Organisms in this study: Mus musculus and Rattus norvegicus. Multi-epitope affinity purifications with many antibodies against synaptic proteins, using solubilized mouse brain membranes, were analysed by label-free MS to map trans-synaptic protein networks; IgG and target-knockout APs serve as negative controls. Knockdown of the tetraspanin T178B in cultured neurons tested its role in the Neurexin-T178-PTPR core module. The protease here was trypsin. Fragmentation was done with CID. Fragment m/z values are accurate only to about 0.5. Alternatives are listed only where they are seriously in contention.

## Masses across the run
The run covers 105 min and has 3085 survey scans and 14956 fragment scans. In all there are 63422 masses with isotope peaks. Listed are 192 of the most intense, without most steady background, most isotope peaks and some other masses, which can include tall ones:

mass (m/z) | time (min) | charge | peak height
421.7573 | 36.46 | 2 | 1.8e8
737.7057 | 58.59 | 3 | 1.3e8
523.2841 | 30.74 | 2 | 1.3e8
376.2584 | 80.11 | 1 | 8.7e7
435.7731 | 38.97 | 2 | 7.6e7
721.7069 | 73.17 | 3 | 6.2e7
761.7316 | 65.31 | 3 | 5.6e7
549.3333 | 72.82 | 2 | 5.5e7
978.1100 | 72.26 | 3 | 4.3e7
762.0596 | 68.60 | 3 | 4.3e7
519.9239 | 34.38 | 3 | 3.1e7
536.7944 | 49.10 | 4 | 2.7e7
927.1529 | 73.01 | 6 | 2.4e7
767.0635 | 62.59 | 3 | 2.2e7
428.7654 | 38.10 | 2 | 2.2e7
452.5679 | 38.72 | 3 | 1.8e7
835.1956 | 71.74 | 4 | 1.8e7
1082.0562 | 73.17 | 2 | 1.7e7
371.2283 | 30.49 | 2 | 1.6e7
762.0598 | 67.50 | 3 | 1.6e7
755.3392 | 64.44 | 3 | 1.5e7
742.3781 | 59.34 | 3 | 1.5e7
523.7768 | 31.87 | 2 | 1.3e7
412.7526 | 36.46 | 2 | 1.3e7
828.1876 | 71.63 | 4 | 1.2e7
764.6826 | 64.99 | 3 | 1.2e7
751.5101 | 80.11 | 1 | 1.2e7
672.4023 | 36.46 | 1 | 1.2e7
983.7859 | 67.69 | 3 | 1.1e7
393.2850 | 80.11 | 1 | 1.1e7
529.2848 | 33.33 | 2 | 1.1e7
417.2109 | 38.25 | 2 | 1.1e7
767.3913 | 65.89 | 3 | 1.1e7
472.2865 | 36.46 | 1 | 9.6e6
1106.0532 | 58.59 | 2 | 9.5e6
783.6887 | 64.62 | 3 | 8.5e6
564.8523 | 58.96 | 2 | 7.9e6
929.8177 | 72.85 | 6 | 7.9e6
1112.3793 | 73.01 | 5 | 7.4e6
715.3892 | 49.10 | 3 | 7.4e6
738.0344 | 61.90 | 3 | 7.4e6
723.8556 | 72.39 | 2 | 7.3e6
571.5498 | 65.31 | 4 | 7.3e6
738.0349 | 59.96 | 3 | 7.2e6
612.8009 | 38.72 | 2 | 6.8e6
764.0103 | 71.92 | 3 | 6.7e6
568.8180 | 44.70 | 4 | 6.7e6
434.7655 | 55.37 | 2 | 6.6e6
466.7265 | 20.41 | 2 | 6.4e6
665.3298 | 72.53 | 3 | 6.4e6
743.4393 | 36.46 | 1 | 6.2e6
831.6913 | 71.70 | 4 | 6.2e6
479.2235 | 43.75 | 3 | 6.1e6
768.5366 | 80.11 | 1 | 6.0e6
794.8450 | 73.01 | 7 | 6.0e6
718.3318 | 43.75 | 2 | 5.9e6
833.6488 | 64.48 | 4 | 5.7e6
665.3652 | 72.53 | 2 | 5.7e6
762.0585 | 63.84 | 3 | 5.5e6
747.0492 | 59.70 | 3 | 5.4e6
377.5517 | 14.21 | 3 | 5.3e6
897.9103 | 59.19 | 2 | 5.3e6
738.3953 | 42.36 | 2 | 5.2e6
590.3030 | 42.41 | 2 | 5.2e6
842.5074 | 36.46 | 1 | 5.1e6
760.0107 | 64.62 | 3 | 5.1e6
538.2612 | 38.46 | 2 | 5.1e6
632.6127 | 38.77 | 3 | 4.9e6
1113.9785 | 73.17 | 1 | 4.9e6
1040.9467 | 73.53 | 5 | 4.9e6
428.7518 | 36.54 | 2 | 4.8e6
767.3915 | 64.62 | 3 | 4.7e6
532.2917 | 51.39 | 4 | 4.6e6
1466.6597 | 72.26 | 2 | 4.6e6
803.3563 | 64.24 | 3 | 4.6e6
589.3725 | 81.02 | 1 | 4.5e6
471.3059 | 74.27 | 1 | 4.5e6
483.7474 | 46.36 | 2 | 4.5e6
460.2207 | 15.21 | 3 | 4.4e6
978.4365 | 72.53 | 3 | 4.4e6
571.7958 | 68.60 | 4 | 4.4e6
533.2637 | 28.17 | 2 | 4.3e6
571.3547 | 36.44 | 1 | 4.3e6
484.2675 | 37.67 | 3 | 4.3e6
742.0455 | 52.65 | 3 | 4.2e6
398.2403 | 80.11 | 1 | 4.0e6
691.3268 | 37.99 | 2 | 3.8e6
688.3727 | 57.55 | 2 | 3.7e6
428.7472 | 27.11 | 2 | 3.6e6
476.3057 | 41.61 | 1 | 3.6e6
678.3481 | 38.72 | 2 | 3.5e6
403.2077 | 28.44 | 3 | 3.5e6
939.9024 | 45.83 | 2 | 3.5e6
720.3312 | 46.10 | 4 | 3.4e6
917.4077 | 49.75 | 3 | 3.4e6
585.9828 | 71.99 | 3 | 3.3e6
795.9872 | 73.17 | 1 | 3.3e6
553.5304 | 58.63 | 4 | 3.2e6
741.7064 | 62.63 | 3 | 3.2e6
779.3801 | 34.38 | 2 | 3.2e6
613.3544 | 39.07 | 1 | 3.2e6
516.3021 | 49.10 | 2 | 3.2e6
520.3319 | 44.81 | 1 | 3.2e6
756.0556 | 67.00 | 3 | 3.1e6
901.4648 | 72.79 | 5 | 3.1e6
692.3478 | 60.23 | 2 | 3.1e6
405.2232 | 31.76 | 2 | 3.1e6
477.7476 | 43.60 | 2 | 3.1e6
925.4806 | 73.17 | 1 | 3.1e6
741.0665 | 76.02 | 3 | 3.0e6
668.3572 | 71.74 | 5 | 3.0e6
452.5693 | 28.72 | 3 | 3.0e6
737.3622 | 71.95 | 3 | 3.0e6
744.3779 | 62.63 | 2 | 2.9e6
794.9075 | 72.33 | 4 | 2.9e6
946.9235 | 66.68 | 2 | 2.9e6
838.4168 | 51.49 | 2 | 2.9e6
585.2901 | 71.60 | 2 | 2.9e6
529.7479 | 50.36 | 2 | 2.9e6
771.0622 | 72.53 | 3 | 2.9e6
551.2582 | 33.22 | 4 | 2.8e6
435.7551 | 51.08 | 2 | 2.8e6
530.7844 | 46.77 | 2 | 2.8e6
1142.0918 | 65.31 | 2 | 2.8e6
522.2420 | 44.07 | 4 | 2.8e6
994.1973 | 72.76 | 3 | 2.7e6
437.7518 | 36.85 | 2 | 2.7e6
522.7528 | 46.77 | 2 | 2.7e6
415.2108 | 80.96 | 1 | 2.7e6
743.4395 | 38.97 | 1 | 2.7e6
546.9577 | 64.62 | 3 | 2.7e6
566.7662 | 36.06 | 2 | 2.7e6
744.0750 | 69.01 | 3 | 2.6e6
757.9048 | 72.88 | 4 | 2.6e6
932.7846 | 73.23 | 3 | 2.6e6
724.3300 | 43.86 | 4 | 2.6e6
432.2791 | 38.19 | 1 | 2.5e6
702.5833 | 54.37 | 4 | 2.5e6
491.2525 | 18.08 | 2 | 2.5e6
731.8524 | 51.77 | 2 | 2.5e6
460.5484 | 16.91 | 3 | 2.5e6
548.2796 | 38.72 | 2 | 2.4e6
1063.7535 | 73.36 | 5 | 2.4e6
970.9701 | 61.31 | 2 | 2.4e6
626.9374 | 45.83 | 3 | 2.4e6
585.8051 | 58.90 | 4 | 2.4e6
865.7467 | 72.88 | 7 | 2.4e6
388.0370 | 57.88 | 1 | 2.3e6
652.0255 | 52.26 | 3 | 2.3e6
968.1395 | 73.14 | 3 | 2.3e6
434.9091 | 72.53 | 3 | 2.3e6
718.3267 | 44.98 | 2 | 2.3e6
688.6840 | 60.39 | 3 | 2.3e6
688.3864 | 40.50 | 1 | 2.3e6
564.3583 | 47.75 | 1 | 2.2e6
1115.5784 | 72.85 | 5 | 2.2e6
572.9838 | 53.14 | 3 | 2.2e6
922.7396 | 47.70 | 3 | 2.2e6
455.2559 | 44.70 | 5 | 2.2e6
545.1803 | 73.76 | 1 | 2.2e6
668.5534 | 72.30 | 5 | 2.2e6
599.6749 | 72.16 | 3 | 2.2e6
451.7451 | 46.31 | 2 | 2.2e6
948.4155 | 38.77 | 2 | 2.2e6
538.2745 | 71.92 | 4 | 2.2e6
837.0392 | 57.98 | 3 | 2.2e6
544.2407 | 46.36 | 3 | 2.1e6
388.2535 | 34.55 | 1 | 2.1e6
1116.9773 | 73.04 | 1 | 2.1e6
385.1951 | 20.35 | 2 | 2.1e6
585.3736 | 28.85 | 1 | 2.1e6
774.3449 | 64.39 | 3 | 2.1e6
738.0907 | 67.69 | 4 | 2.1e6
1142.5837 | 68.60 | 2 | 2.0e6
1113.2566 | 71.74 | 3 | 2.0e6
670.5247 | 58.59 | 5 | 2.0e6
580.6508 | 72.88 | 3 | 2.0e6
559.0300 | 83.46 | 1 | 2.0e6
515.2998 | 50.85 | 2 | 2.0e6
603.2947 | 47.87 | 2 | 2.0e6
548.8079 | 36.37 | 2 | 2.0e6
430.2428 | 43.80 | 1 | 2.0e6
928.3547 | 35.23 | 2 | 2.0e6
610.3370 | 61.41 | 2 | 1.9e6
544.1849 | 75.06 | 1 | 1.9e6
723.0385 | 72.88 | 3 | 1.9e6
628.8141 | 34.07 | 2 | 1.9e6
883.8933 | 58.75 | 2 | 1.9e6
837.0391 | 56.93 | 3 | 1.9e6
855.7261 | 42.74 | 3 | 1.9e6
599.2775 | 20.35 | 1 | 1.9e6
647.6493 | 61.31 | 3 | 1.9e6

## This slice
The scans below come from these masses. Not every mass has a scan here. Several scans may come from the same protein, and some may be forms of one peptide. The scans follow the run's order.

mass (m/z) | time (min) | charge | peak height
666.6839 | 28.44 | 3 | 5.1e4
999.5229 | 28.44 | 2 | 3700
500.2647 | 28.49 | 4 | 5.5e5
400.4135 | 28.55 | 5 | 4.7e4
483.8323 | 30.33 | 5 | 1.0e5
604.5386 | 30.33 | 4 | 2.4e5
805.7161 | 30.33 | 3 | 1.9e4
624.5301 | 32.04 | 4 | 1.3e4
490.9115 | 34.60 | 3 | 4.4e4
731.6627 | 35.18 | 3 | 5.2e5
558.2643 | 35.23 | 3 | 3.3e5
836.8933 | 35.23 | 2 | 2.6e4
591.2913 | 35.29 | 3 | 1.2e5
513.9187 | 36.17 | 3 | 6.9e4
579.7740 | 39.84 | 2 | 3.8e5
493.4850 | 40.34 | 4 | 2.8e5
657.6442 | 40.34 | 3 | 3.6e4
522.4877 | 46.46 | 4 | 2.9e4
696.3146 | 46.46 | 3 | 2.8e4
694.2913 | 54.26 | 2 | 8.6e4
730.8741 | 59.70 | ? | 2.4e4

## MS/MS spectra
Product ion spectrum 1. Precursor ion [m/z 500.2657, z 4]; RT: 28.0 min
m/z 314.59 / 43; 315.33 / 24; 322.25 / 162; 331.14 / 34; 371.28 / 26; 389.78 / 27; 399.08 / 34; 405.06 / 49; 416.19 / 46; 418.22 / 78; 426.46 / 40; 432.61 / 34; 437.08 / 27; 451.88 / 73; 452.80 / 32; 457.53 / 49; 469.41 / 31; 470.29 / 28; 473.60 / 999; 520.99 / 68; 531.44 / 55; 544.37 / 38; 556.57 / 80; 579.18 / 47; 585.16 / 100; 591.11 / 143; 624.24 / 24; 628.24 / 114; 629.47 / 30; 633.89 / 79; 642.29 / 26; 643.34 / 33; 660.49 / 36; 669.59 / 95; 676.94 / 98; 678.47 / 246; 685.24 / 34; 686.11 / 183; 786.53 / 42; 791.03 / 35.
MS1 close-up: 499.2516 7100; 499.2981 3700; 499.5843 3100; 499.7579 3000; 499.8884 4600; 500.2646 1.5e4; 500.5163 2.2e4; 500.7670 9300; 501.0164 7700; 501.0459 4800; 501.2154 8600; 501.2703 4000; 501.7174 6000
Leading candidate: VKGRSDPYHATTGPLSPSK (99%)
Ion assignments:
b6²⁺: 322.25
y3: 331.14
y4: 418.22
b9²⁺: 520.99
y5: 531.44
b10²⁺: 556.57
y17-H2O³⁺: 585.16
y17³⁺: 591.11
y6: 628.24
b6: 643.34
y13-H2O²⁺: 669.59
b13-H2O²⁺: 676.94
y13²⁺: 678.47
b13²⁺: 686.11
y8: 786.53
b15²⁺: 791.03

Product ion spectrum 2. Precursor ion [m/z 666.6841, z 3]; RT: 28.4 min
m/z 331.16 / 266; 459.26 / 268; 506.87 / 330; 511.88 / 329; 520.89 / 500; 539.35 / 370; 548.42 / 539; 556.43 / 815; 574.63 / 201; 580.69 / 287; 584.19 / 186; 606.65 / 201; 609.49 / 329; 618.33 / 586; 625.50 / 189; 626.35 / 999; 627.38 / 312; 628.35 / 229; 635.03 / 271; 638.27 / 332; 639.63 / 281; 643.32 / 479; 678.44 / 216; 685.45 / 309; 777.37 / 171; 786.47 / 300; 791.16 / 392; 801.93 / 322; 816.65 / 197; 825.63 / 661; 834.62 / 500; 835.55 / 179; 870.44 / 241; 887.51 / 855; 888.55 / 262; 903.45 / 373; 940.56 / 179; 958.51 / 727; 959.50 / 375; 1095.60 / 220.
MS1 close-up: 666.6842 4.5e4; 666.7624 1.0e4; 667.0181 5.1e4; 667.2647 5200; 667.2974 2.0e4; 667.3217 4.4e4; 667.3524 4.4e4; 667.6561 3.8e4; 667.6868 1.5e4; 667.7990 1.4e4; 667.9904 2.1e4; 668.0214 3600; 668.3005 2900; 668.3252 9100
Same neutral mass as scan 1, in a different charge state and at about the same time. The peaks in common include that scan's b6, b9²⁺, b10²⁺, b15²⁺, y3, y6, y8 and y13²⁺.
Leading candidate: VKGRSDPYHATTGPLSPSK (99%)
Ion assignments:
y3: 331.16
b9-H2O²⁺: 511.88
b9²⁺: 520.89
y11²⁺: 548.42
b10²⁺: 556.43
b11²⁺: 606.65
b18³⁺: 618.33
b6-NH3: 626.35
b6-NH3 iso1: 627.38
y6: 628.35
b6: 643.32
y13²⁺: 678.44
y7: 685.45
y8: 786.47
b15²⁺: 791.16
b16²⁺: 834.62
y9-NH3: 870.44
y9: 887.51
y9 iso1: 888.55
b8: 903.45
y10-H2O: 940.56
y10: 958.51
y10 iso1: 959.50
y11: 1095.60

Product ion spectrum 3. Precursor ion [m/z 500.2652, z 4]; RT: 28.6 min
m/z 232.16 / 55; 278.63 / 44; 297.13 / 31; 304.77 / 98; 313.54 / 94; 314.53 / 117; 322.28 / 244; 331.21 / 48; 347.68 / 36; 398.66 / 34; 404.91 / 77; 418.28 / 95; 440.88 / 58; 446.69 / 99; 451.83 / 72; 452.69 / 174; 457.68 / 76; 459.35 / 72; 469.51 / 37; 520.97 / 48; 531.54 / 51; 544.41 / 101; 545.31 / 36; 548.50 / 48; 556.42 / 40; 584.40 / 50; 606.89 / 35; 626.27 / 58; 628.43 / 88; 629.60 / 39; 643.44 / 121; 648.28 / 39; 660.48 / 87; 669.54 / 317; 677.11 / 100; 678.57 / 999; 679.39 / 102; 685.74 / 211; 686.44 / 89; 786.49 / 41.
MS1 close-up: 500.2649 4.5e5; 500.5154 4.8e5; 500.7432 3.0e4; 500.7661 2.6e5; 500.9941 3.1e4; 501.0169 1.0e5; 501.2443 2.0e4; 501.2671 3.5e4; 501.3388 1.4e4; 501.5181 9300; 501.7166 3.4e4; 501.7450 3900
The same neutral mass as scan 2, at another charge and at about the same time. The peaks in common include that scan's b9²⁺, b10²⁺, b11²⁺, y3, y6, y8, y11²⁺ and y13²⁺.
Leading candidate: VKGRSDPYHATTGPLSPSK (99%)
Ion assignments:
b6²⁺: 322.28
y3: 331.21
y4: 418.28
y13³⁺ or b8²⁺: 452.69
b9²⁺: 520.97
y5: 531.54
y11²⁺: 548.50
b10²⁺: 556.42
b11²⁺: 606.89
y6: 628.43
y6 iso1: 629.60
b6: 643.44
y13-H2O²⁺: 669.54
b13-H2O²⁺: 677.11
y13²⁺: 678.57
b13²⁺ or y7: 685.74
y8: 786.49

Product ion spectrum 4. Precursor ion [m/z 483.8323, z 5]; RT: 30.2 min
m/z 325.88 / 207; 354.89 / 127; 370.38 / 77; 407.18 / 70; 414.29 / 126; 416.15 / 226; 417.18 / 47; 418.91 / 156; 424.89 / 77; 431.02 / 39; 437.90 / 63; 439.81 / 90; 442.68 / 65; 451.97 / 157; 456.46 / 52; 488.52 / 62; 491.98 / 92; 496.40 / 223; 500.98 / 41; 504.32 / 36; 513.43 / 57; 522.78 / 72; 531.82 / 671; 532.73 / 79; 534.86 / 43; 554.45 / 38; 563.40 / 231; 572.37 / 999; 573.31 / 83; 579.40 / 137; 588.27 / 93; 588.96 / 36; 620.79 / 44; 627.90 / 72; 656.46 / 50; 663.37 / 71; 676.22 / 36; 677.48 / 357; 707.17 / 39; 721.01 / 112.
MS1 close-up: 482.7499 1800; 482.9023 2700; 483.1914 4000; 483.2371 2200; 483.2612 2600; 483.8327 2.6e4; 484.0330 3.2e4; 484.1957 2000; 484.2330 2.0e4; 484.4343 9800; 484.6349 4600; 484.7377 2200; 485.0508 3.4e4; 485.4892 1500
Leading candidate: GRSDPYHATTGPLSPSKDC(cam)GSPK (99%)
Ion assignments:
b12³⁺: 414.29
b4: 416.15
b4 iso1: 417.18
y8²⁺: 439.81
b13³⁺: 451.97
y10²⁺: 531.82
b11-H2O²⁺: 563.40
b11²⁺: 572.37
y11²⁺: 588.27
b12²⁺: 620.79
y6: 663.37
b6: 676.22
b13²⁺: 677.48
b14²⁺: 721.01

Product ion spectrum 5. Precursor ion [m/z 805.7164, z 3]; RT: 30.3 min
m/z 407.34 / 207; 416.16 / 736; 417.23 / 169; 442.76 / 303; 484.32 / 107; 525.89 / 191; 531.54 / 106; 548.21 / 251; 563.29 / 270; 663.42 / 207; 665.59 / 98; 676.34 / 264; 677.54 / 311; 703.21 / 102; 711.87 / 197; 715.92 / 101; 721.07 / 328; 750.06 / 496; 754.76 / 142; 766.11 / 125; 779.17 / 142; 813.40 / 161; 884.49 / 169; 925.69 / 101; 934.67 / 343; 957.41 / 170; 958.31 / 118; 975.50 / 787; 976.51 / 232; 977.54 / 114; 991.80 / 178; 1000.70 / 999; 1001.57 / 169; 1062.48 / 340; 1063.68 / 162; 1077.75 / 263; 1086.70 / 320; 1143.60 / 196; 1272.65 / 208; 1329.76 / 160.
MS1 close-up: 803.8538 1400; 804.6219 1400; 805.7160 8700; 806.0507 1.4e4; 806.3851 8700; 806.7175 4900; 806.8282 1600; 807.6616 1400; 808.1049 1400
Same neutral mass as scan 4, in a different charge state and at about the same time. Recurring here: scan 4's b4, b6, b13²⁺, b14²⁺ and y6.
Leading candidate: GRSDPYHATTGPLSPSKDC(cam)GSPK (99%)
Ion assignments:
b7²⁺: 407.34
b4: 416.16
b4 iso1: 417.23
b8²⁺: 442.76
y5: 548.21
b11-H2O²⁺: 563.29
y6: 663.42
y13²⁺: 665.59
b6: 676.34
b13²⁺: 677.54
b14-H2O²⁺: 711.87
y14²⁺: 715.92
b14²⁺: 721.07
b7: 813.40
b8: 884.49
b18-H2O²⁺: 925.69
b18²⁺: 934.67
y9-H2O or a9: 957.41
y9: 975.50
y9 iso1: 976.51
y19²⁺: 1000.70
y10: 1062.48
y10 iso1: 1063.68
b21-H2O²⁺: 1077.75
b21²⁺ or b10: 1086.70
b11: 1143.60
y12: 1272.65
y13: 1329.76

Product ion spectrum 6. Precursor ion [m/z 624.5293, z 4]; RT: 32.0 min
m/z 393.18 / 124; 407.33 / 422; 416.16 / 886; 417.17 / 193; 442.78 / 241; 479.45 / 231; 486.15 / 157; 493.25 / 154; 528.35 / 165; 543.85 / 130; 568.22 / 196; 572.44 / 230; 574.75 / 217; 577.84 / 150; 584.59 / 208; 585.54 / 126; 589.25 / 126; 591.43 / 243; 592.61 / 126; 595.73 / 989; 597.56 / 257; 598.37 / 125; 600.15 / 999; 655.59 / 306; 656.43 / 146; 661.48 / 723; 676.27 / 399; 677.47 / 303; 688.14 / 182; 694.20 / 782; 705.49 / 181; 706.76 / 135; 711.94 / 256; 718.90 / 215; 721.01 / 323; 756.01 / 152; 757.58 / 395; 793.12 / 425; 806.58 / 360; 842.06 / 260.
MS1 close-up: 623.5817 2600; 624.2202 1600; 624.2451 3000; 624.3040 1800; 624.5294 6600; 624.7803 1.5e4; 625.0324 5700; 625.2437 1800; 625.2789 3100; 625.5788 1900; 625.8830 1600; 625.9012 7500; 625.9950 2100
Compared with scan 5, this peptide measures about 79.96 Da heavier. Recurring here: scan 5's b4, b6, b7²⁺, b8²⁺ and b14²⁺. Moved by the same mass, divided by the ion's charge: scan 5's y13²⁺ to 705.49, y14²⁺ to 756.01.
Leading candidate: GRSDPYHATTGPLSPSKDC(cam)GS(ph)PK (70%); or GRSDPYHATTGPLS(ph)PSKDC(cam)GSPK (10%); or GRSDPYHATTGPLSPS(ph)KDC(cam)GSPK (10%)
The site of the modification is ambiguous.
Ion assignments under the best match:
y3-H2O: 393.18
b7²⁺: 407.33
b4: 416.16
b4 iso1: 417.17
b8²⁺: 442.78
b9²⁺: 493.25
y9²⁺: 528.35
b10²⁺: 543.85
b11²⁺: 572.44
prec-H3PO4⁴⁺: 600.15
b6: 676.27
y19³⁺: 694.20
y13²⁺: 705.49
b14²⁺: 721.01
y14²⁺: 756.01
y15-H3PO4²⁺: 757.58
y16-H3PO4²⁺: 793.12
y15²⁺: 806.58
y16²⁺: 842.06

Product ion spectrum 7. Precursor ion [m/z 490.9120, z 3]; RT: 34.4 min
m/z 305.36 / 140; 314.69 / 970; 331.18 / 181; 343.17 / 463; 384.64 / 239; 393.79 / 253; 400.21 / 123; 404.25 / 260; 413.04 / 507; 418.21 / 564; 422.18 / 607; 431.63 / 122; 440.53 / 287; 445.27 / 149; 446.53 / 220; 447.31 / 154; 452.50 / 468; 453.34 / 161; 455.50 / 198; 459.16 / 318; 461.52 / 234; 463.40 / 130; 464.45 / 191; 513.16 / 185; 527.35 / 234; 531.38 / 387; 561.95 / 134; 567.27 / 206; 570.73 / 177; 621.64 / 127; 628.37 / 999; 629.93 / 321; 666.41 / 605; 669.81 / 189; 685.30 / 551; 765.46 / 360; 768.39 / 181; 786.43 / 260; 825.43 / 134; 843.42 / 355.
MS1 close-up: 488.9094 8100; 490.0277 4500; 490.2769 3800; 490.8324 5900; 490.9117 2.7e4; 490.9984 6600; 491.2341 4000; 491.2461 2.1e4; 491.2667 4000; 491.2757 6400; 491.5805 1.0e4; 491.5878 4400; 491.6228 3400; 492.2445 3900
Relative to scan 2, this peptide measures about 527.32 Da lighter. Recurring here: scan 2's y3 and y6. Shifted by that mass, divided by the ion's charge: scan 2's b15²⁺ to 527.35 (b10²⁺ here), b16²⁺ to 570.73 (b11²⁺ here).
Leading candidate: DPYHATTGPLSPSK (99%)
Ion assignments:
y6²⁺: 314.69
y3: 331.18
y7²⁺ or b6²⁺: 343.17
b7-H2O²⁺ or y8-H2O²⁺: 384.64
b7²⁺ or y8²⁺: 393.79
y4-H2O: 400.21
y4: 418.21
b8²⁺: 422.18
b4: 513.16
b10²⁺: 527.35
y5: 531.38
b11-H2O²⁺: 561.95
b11²⁺: 570.73
y6: 628.37
y12²⁺: 629.93
b6 or y7: 685.30
b7-H2O or y8-H2O: 768.39
y8 or b7: 786.43
b8: 843.42

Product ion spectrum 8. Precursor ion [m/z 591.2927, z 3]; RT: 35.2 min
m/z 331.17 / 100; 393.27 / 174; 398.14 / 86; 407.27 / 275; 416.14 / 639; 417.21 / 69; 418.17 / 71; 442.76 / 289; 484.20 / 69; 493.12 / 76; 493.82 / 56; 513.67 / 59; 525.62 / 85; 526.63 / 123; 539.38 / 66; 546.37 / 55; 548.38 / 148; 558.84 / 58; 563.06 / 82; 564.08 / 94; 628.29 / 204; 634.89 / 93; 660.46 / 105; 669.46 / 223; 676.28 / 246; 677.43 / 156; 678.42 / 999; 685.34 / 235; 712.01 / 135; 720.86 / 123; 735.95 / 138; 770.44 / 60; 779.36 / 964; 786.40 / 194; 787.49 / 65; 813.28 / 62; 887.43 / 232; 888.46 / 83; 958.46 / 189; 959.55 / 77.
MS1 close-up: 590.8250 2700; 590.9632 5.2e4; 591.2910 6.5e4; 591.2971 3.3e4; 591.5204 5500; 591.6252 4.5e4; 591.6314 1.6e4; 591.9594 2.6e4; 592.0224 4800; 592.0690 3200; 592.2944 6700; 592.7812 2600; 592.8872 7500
Leading candidate: GRSDPYHATTGPLSPSK isolated at M+1 (90%)
Ion assignments:
y3: 331.17
b4-H2O: 398.14
b7²⁺: 407.27
b4: 416.14
b4 iso1: 417.21
y4: 418.17
b8²⁺: 442.76
b9-H2O²⁺: 484.20
b9²⁺: 493.12
y11-H2O²⁺: 539.38
y11²⁺: 548.38
y6: 628.29
y13-H2O²⁺: 669.46
b6: 676.28
y13²⁺: 678.42
y7: 685.34
b14-H2O²⁺: 712.01
b14²⁺: 720.86
y14²⁺: 735.95
y15-H2O²⁺: 770.44
y15²⁺: 779.36
y8: 786.40
y8 iso1: 787.49
b7: 813.28
y9: 887.43
y9 iso1: 888.46
y10: 958.46
y10 iso1: 959.55

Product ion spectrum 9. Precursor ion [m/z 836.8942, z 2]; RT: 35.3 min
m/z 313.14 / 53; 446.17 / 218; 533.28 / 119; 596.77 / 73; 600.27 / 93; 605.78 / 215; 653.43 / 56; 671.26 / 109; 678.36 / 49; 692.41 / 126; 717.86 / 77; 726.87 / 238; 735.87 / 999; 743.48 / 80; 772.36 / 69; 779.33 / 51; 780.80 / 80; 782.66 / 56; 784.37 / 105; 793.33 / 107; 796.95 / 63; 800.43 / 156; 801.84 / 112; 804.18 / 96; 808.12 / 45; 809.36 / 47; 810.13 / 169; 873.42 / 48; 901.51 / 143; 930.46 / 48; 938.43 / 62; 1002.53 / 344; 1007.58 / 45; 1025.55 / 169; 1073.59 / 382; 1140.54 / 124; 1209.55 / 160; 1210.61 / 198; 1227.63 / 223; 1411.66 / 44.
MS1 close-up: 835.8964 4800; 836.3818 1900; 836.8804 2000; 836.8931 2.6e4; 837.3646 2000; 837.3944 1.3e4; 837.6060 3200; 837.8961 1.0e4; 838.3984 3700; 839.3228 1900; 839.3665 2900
Leading candidate: SDPYHATTGPLSPSKD (99%)
Ion assignments:
y4: 446.17
y5: 533.28
y12-H2O²⁺: 596.77
b5: 600.27
b6-H2O: 653.43
b6: 671.26
y13-H2O²⁺: 678.36
y14-H2O²⁺: 726.87
y14²⁺: 735.87
y7: 743.48
b7: 772.36
y15-H2O²⁺: 784.37
y15²⁺: 793.33
y8: 800.43
b8: 873.42
y9: 901.51
b9: 930.46
y10: 1002.53
y11: 1073.59
b11: 1140.54
b12-H2O: 1209.55
y12: 1210.61
b12: 1227.63
b14: 1411.66

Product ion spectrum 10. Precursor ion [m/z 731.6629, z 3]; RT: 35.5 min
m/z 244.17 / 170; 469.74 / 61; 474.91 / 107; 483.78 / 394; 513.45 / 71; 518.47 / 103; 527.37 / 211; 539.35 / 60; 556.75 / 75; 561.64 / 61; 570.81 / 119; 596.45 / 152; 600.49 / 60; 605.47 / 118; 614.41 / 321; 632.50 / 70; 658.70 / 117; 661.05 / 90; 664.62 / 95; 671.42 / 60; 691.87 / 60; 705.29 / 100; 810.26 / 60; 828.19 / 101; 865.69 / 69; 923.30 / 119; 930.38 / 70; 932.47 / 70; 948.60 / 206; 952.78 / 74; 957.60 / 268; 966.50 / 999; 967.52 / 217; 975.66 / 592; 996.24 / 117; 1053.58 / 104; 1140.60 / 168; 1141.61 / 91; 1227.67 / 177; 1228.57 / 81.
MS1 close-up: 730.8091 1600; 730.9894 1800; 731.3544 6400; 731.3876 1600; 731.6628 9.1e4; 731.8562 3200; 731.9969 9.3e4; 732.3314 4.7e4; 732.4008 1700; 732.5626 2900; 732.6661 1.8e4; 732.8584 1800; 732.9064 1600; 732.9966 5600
Relative to scan 9, this peptide measures about 520.19 Da heavier. Shared peaks include scan 9's b5, b6, b9, b11 and b12. Shifted by that mass, divided by the ion's charge: scan 9's y4 to 966.50 (y9 here), y14²⁺ to 996.24 (y19²⁺ here).
Leading candidate: SDPYHATTGPLSPSKDC(triox)GSPK (80%); or none of these (20%)
Ion assignments:
y2: 244.17
y14³⁺ or y9-H2O²⁺: 474.91
y9²⁺: 483.78
y10-H2O²⁺: 518.47
y10²⁺: 527.37
y5: 539.35
b11²⁺: 570.81
b5: 600.49
b12-H2O²⁺: 605.47
b12²⁺: 614.41
y12²⁺: 632.50
y13²⁺: 661.05
y19³⁺: 664.62
b6: 671.42
b16²⁺: 828.19
b9: 930.38
y9: 966.50
y9 iso1: 967.52
b19²⁺: 975.66
y19²⁺: 996.24
y10 or y20²⁺: 1053.58
b11: 1140.60
b11 iso1: 1141.61
b12: 1227.67
b12 iso1: 1228.57

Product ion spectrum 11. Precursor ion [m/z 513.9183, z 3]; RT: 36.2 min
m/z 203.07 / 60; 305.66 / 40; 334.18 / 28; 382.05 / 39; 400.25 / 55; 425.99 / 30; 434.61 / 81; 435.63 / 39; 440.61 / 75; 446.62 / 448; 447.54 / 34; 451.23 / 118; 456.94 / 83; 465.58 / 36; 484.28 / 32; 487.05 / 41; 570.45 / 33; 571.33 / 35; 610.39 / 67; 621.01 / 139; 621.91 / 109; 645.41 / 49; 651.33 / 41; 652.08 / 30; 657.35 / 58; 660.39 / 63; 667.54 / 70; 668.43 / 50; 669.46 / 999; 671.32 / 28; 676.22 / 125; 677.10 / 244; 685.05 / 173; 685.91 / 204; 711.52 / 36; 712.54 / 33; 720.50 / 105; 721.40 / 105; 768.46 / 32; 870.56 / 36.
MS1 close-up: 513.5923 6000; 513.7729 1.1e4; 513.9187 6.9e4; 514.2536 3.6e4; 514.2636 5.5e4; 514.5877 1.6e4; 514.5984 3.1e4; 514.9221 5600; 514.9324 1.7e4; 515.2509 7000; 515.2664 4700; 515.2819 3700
Leading candidate: SDPYHATTGPLSPS(-h2o)K (50%); or SDPYHATTGPLS(-h2o)PSK (40%)
The site of the modification is ambiguous.
Ion assignments under the best match:
b2: 203.07
y7²⁺: 334.18
y4: 400.25
y13³⁺: 446.62
b9-H2O²⁺: 456.94
y6: 610.39
y12²⁺: 621.01
y7: 667.54
y13²⁺: 669.46
b6: 671.32
y8: 768.46

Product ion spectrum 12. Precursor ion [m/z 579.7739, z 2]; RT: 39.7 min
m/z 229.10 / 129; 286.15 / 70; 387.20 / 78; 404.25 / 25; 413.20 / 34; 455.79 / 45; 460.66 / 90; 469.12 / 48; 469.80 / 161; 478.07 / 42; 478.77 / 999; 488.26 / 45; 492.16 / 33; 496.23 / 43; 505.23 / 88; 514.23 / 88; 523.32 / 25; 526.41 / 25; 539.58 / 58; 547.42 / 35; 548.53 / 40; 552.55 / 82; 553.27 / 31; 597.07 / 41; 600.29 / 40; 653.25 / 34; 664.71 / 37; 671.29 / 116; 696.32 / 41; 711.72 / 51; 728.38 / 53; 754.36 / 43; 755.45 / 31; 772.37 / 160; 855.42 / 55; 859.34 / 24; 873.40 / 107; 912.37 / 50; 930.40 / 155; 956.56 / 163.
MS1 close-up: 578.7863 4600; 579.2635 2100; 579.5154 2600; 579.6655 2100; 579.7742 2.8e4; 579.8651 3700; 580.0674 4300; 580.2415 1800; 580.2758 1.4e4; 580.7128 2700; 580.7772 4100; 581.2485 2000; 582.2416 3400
Against scan 9, this peptide measures about 514.24 Da lighter. Shared peaks include that scan's b5, b6, b7, b8 and b9. Shifted by that mass: that scan's y7 to 229.10 (y2 here), y8 to 286.15 (y3 here), y9 to 387.20 (y4 here), y10 to 488.26 (y5 here), y12 to 696.32 (y7 here).
Leading candidate: SDPYHATTGPL (99%)
Ion assignments:
y2: 229.10
y3: 286.15
y4: 387.20
y9-H2O²⁺: 469.80
y9²⁺: 478.77
y5: 488.26
b10-H2O²⁺: 505.23
b10²⁺: 514.23
b5: 600.29
b6-H2O: 653.25
b6: 671.29
y7: 696.32
b7-H2O: 754.36
b7: 772.37
b8-H2O: 855.42
y8: 859.34
b8: 873.40
b9-H2O: 912.37
b9: 930.40
y9: 956.56

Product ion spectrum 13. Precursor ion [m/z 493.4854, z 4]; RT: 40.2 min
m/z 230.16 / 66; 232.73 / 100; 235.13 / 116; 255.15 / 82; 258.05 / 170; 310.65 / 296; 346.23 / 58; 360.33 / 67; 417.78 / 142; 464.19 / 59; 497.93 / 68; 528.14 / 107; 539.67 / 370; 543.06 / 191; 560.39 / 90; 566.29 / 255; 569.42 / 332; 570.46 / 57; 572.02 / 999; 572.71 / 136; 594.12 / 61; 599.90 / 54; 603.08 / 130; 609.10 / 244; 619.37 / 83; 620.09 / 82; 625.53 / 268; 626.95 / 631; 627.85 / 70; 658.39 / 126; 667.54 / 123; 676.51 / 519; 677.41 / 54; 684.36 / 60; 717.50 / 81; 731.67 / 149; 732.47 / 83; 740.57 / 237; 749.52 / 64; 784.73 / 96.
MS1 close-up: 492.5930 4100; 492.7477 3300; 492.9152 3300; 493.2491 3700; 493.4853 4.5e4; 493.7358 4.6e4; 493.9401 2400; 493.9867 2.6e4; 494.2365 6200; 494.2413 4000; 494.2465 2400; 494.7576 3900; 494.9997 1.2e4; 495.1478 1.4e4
Leading candidate: PC(cam)PHQVDC(cam)FLSRPTEK (99%)
Ion assignments:
a2: 230.16
b2: 258.05
b5²⁺: 310.65
b7²⁺: 417.78
a4: 464.19
b8²⁺: 497.93
y13³⁺: 539.67
y9²⁺: 569.42
b15³⁺: 609.10
b5: 620.09
y15³⁺: 625.53
y10²⁺: 626.95
y11²⁺: 676.51
y6: 717.50
y12²⁺ or b12-H2O²⁺: 740.57
b12²⁺: 749.52

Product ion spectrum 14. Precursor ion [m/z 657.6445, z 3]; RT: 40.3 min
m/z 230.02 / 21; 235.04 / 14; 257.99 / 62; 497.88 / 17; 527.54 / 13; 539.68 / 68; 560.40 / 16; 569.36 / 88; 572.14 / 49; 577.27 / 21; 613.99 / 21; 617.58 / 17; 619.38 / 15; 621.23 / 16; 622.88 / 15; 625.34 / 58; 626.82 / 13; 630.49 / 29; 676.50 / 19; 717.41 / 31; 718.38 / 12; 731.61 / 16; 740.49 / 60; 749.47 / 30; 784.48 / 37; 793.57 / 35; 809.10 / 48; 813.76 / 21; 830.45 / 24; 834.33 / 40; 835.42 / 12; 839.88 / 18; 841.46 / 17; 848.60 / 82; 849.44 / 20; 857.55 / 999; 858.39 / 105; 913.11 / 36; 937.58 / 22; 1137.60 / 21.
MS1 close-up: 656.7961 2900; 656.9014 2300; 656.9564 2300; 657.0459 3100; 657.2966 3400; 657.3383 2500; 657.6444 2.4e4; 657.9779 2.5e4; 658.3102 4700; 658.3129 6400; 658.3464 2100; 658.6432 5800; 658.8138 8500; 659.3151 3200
Same neutral mass as scan 13, in a different charge state and at about the same time. Shared peaks include that scan's b2, b12²⁺, y6, y9²⁺, y13³⁺ and y15³⁺.
Leading candidate: PC(cam)PHQVDC(cam)FLSRPTEK (99%)
Ion assignments:
a2: 230.02
b2: 257.99
y13³⁺: 539.68
y9²⁺: 569.36
y14³⁺: 572.14
y15³⁺: 625.34
y5: 630.49
y6: 717.41
y6 iso1: 718.38
b12²⁺: 749.47
y13²⁺: 809.10
y7: 830.45
b7: 834.33
b7 iso1: 835.42
b14²⁺ or y14-H2O²⁺: 848.60
y14²⁺: 857.55
b15²⁺: 913.11
y15²⁺: 937.58
y9: 1137.60

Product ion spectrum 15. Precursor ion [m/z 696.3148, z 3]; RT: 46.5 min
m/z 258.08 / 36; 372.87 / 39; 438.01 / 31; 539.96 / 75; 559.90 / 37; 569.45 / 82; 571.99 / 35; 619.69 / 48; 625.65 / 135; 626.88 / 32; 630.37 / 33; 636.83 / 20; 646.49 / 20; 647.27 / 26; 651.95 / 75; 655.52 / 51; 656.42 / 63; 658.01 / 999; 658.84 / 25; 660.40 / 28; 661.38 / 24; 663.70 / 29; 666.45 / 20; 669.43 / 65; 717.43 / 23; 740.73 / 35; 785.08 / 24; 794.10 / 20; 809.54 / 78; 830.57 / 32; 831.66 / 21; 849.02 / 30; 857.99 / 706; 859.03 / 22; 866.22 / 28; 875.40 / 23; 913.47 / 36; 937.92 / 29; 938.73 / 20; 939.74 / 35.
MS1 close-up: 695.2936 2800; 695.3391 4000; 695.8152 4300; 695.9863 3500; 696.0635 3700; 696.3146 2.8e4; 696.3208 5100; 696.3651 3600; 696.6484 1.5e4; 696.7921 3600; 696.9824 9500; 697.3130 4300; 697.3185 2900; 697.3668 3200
Compared with scan 13, this peptide measures about 116.01 Da heavier. The peaks in common include scan 13's y6, y9²⁺ and y15³⁺.
Leading candidate: DPC(cam)PHQ(deam)VDC(cam)FLSRPTEK (95%)
Ion assignments:
y2-H2O: 258.08
y9²⁺: 569.45
y15³⁺: 625.65
y5: 630.37
y16³⁺: 658.01
y6: 717.43
y13²⁺: 809.54
y7: 830.57
y7 iso1: 831.66
y14²⁺: 857.99
y15²⁺: 937.92

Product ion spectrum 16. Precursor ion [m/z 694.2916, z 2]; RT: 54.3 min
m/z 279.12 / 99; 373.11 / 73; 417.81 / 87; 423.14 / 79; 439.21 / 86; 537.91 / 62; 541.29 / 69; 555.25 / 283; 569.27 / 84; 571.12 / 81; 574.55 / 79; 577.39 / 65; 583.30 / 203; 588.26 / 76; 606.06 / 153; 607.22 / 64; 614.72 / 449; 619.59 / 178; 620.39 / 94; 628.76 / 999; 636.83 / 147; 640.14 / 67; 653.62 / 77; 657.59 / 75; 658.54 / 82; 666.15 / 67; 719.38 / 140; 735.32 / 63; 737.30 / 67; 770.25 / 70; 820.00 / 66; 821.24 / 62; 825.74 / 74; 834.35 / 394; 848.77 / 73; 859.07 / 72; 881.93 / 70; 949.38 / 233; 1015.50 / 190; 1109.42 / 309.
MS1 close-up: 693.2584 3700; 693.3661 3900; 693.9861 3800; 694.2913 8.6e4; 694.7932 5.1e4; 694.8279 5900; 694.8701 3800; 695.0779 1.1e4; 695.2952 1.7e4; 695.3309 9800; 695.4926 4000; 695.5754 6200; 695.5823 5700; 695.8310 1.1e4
Leading candidate: DPC(cam)PHQVDC(cam)FL (99%)
Ion assignments:
y2: 279.12
b3: 373.11
b7²⁺: 417.81
y3: 439.21
b9²⁺: 555.25
y9²⁺: 588.26
b5: 607.22
b10²⁺: 628.76
y10²⁺: 636.83
b6: 735.32
b7: 834.35
b8: 949.38
y8: 1015.50
b9: 1109.42

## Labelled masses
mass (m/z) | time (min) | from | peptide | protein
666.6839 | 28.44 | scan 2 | VKGRSDPYHATTGPLSPSK | Gja1
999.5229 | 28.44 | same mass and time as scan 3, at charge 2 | VKGRSDPYHATTGPLSPSK | Gja1
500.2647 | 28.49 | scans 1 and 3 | VKGRSDPYHATTGPLSPSK | Gja1
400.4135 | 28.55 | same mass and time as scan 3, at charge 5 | VKGRSDPYHATTGPLSPSK | Gja1
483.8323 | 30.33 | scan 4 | GRSDPYHATTGPLSPSKDC(cam)GSPK | Gja1
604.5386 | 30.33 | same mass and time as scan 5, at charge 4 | GRSDPYHATTGPLSPSKDC(cam)GSPK | Gja1
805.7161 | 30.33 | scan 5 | GRSDPYHATTGPLSPSKDC(cam)GSPK | Gja1
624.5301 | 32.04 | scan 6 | GRSDPYHATTGPLSPSKDC(cam)GS(ph)PK (site uncertain) | Gja1
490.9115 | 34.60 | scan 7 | DPYHATTGPLSPSK | Gja1
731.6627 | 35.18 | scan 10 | SDPYHATTGPLSPSKDC(triox)GSPK (uncertain) | Gja1, if the peptide is right
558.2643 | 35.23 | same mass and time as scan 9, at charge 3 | SDPYHATTGPLSPSKD | Gja1
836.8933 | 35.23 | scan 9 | SDPYHATTGPLSPSKD | Gja1
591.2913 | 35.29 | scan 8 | GRSDPYHATTGPLSPSK isolated at M+1 | Gja1
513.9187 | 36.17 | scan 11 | SDPYHATTGPLSPS(-h2o)K (site uncertain) | Gja1
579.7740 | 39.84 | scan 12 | SDPYHATTGPL | Gja1
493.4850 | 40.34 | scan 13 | PC(cam)PHQVDC(cam)FLSRPTEK | Gja1
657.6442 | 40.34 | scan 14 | PC(cam)PHQVDC(cam)FLSRPTEK | Gja1
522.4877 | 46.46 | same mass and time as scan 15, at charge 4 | DPC(cam)PHQ(deam)VDC(cam)FLSRPTEK | Gja1
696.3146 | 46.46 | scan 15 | DPC(cam)PHQ(deam)VDC(cam)FLSRPTEK | Gja1
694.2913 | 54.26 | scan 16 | DPC(cam)PHQVDC(cam)FL | Gja1
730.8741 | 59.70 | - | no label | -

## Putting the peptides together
- Scans 1, 2, 3, 4, 5, 6, 7, 8, 9, 11, 12, 13, 14, 15 and 16: 10 peptides of Gap junction alpha-1 protein (Gja1, P23242). These scans cover residues 190-206 and 240-264 of its 382 residues. Scan 10 may belong here too.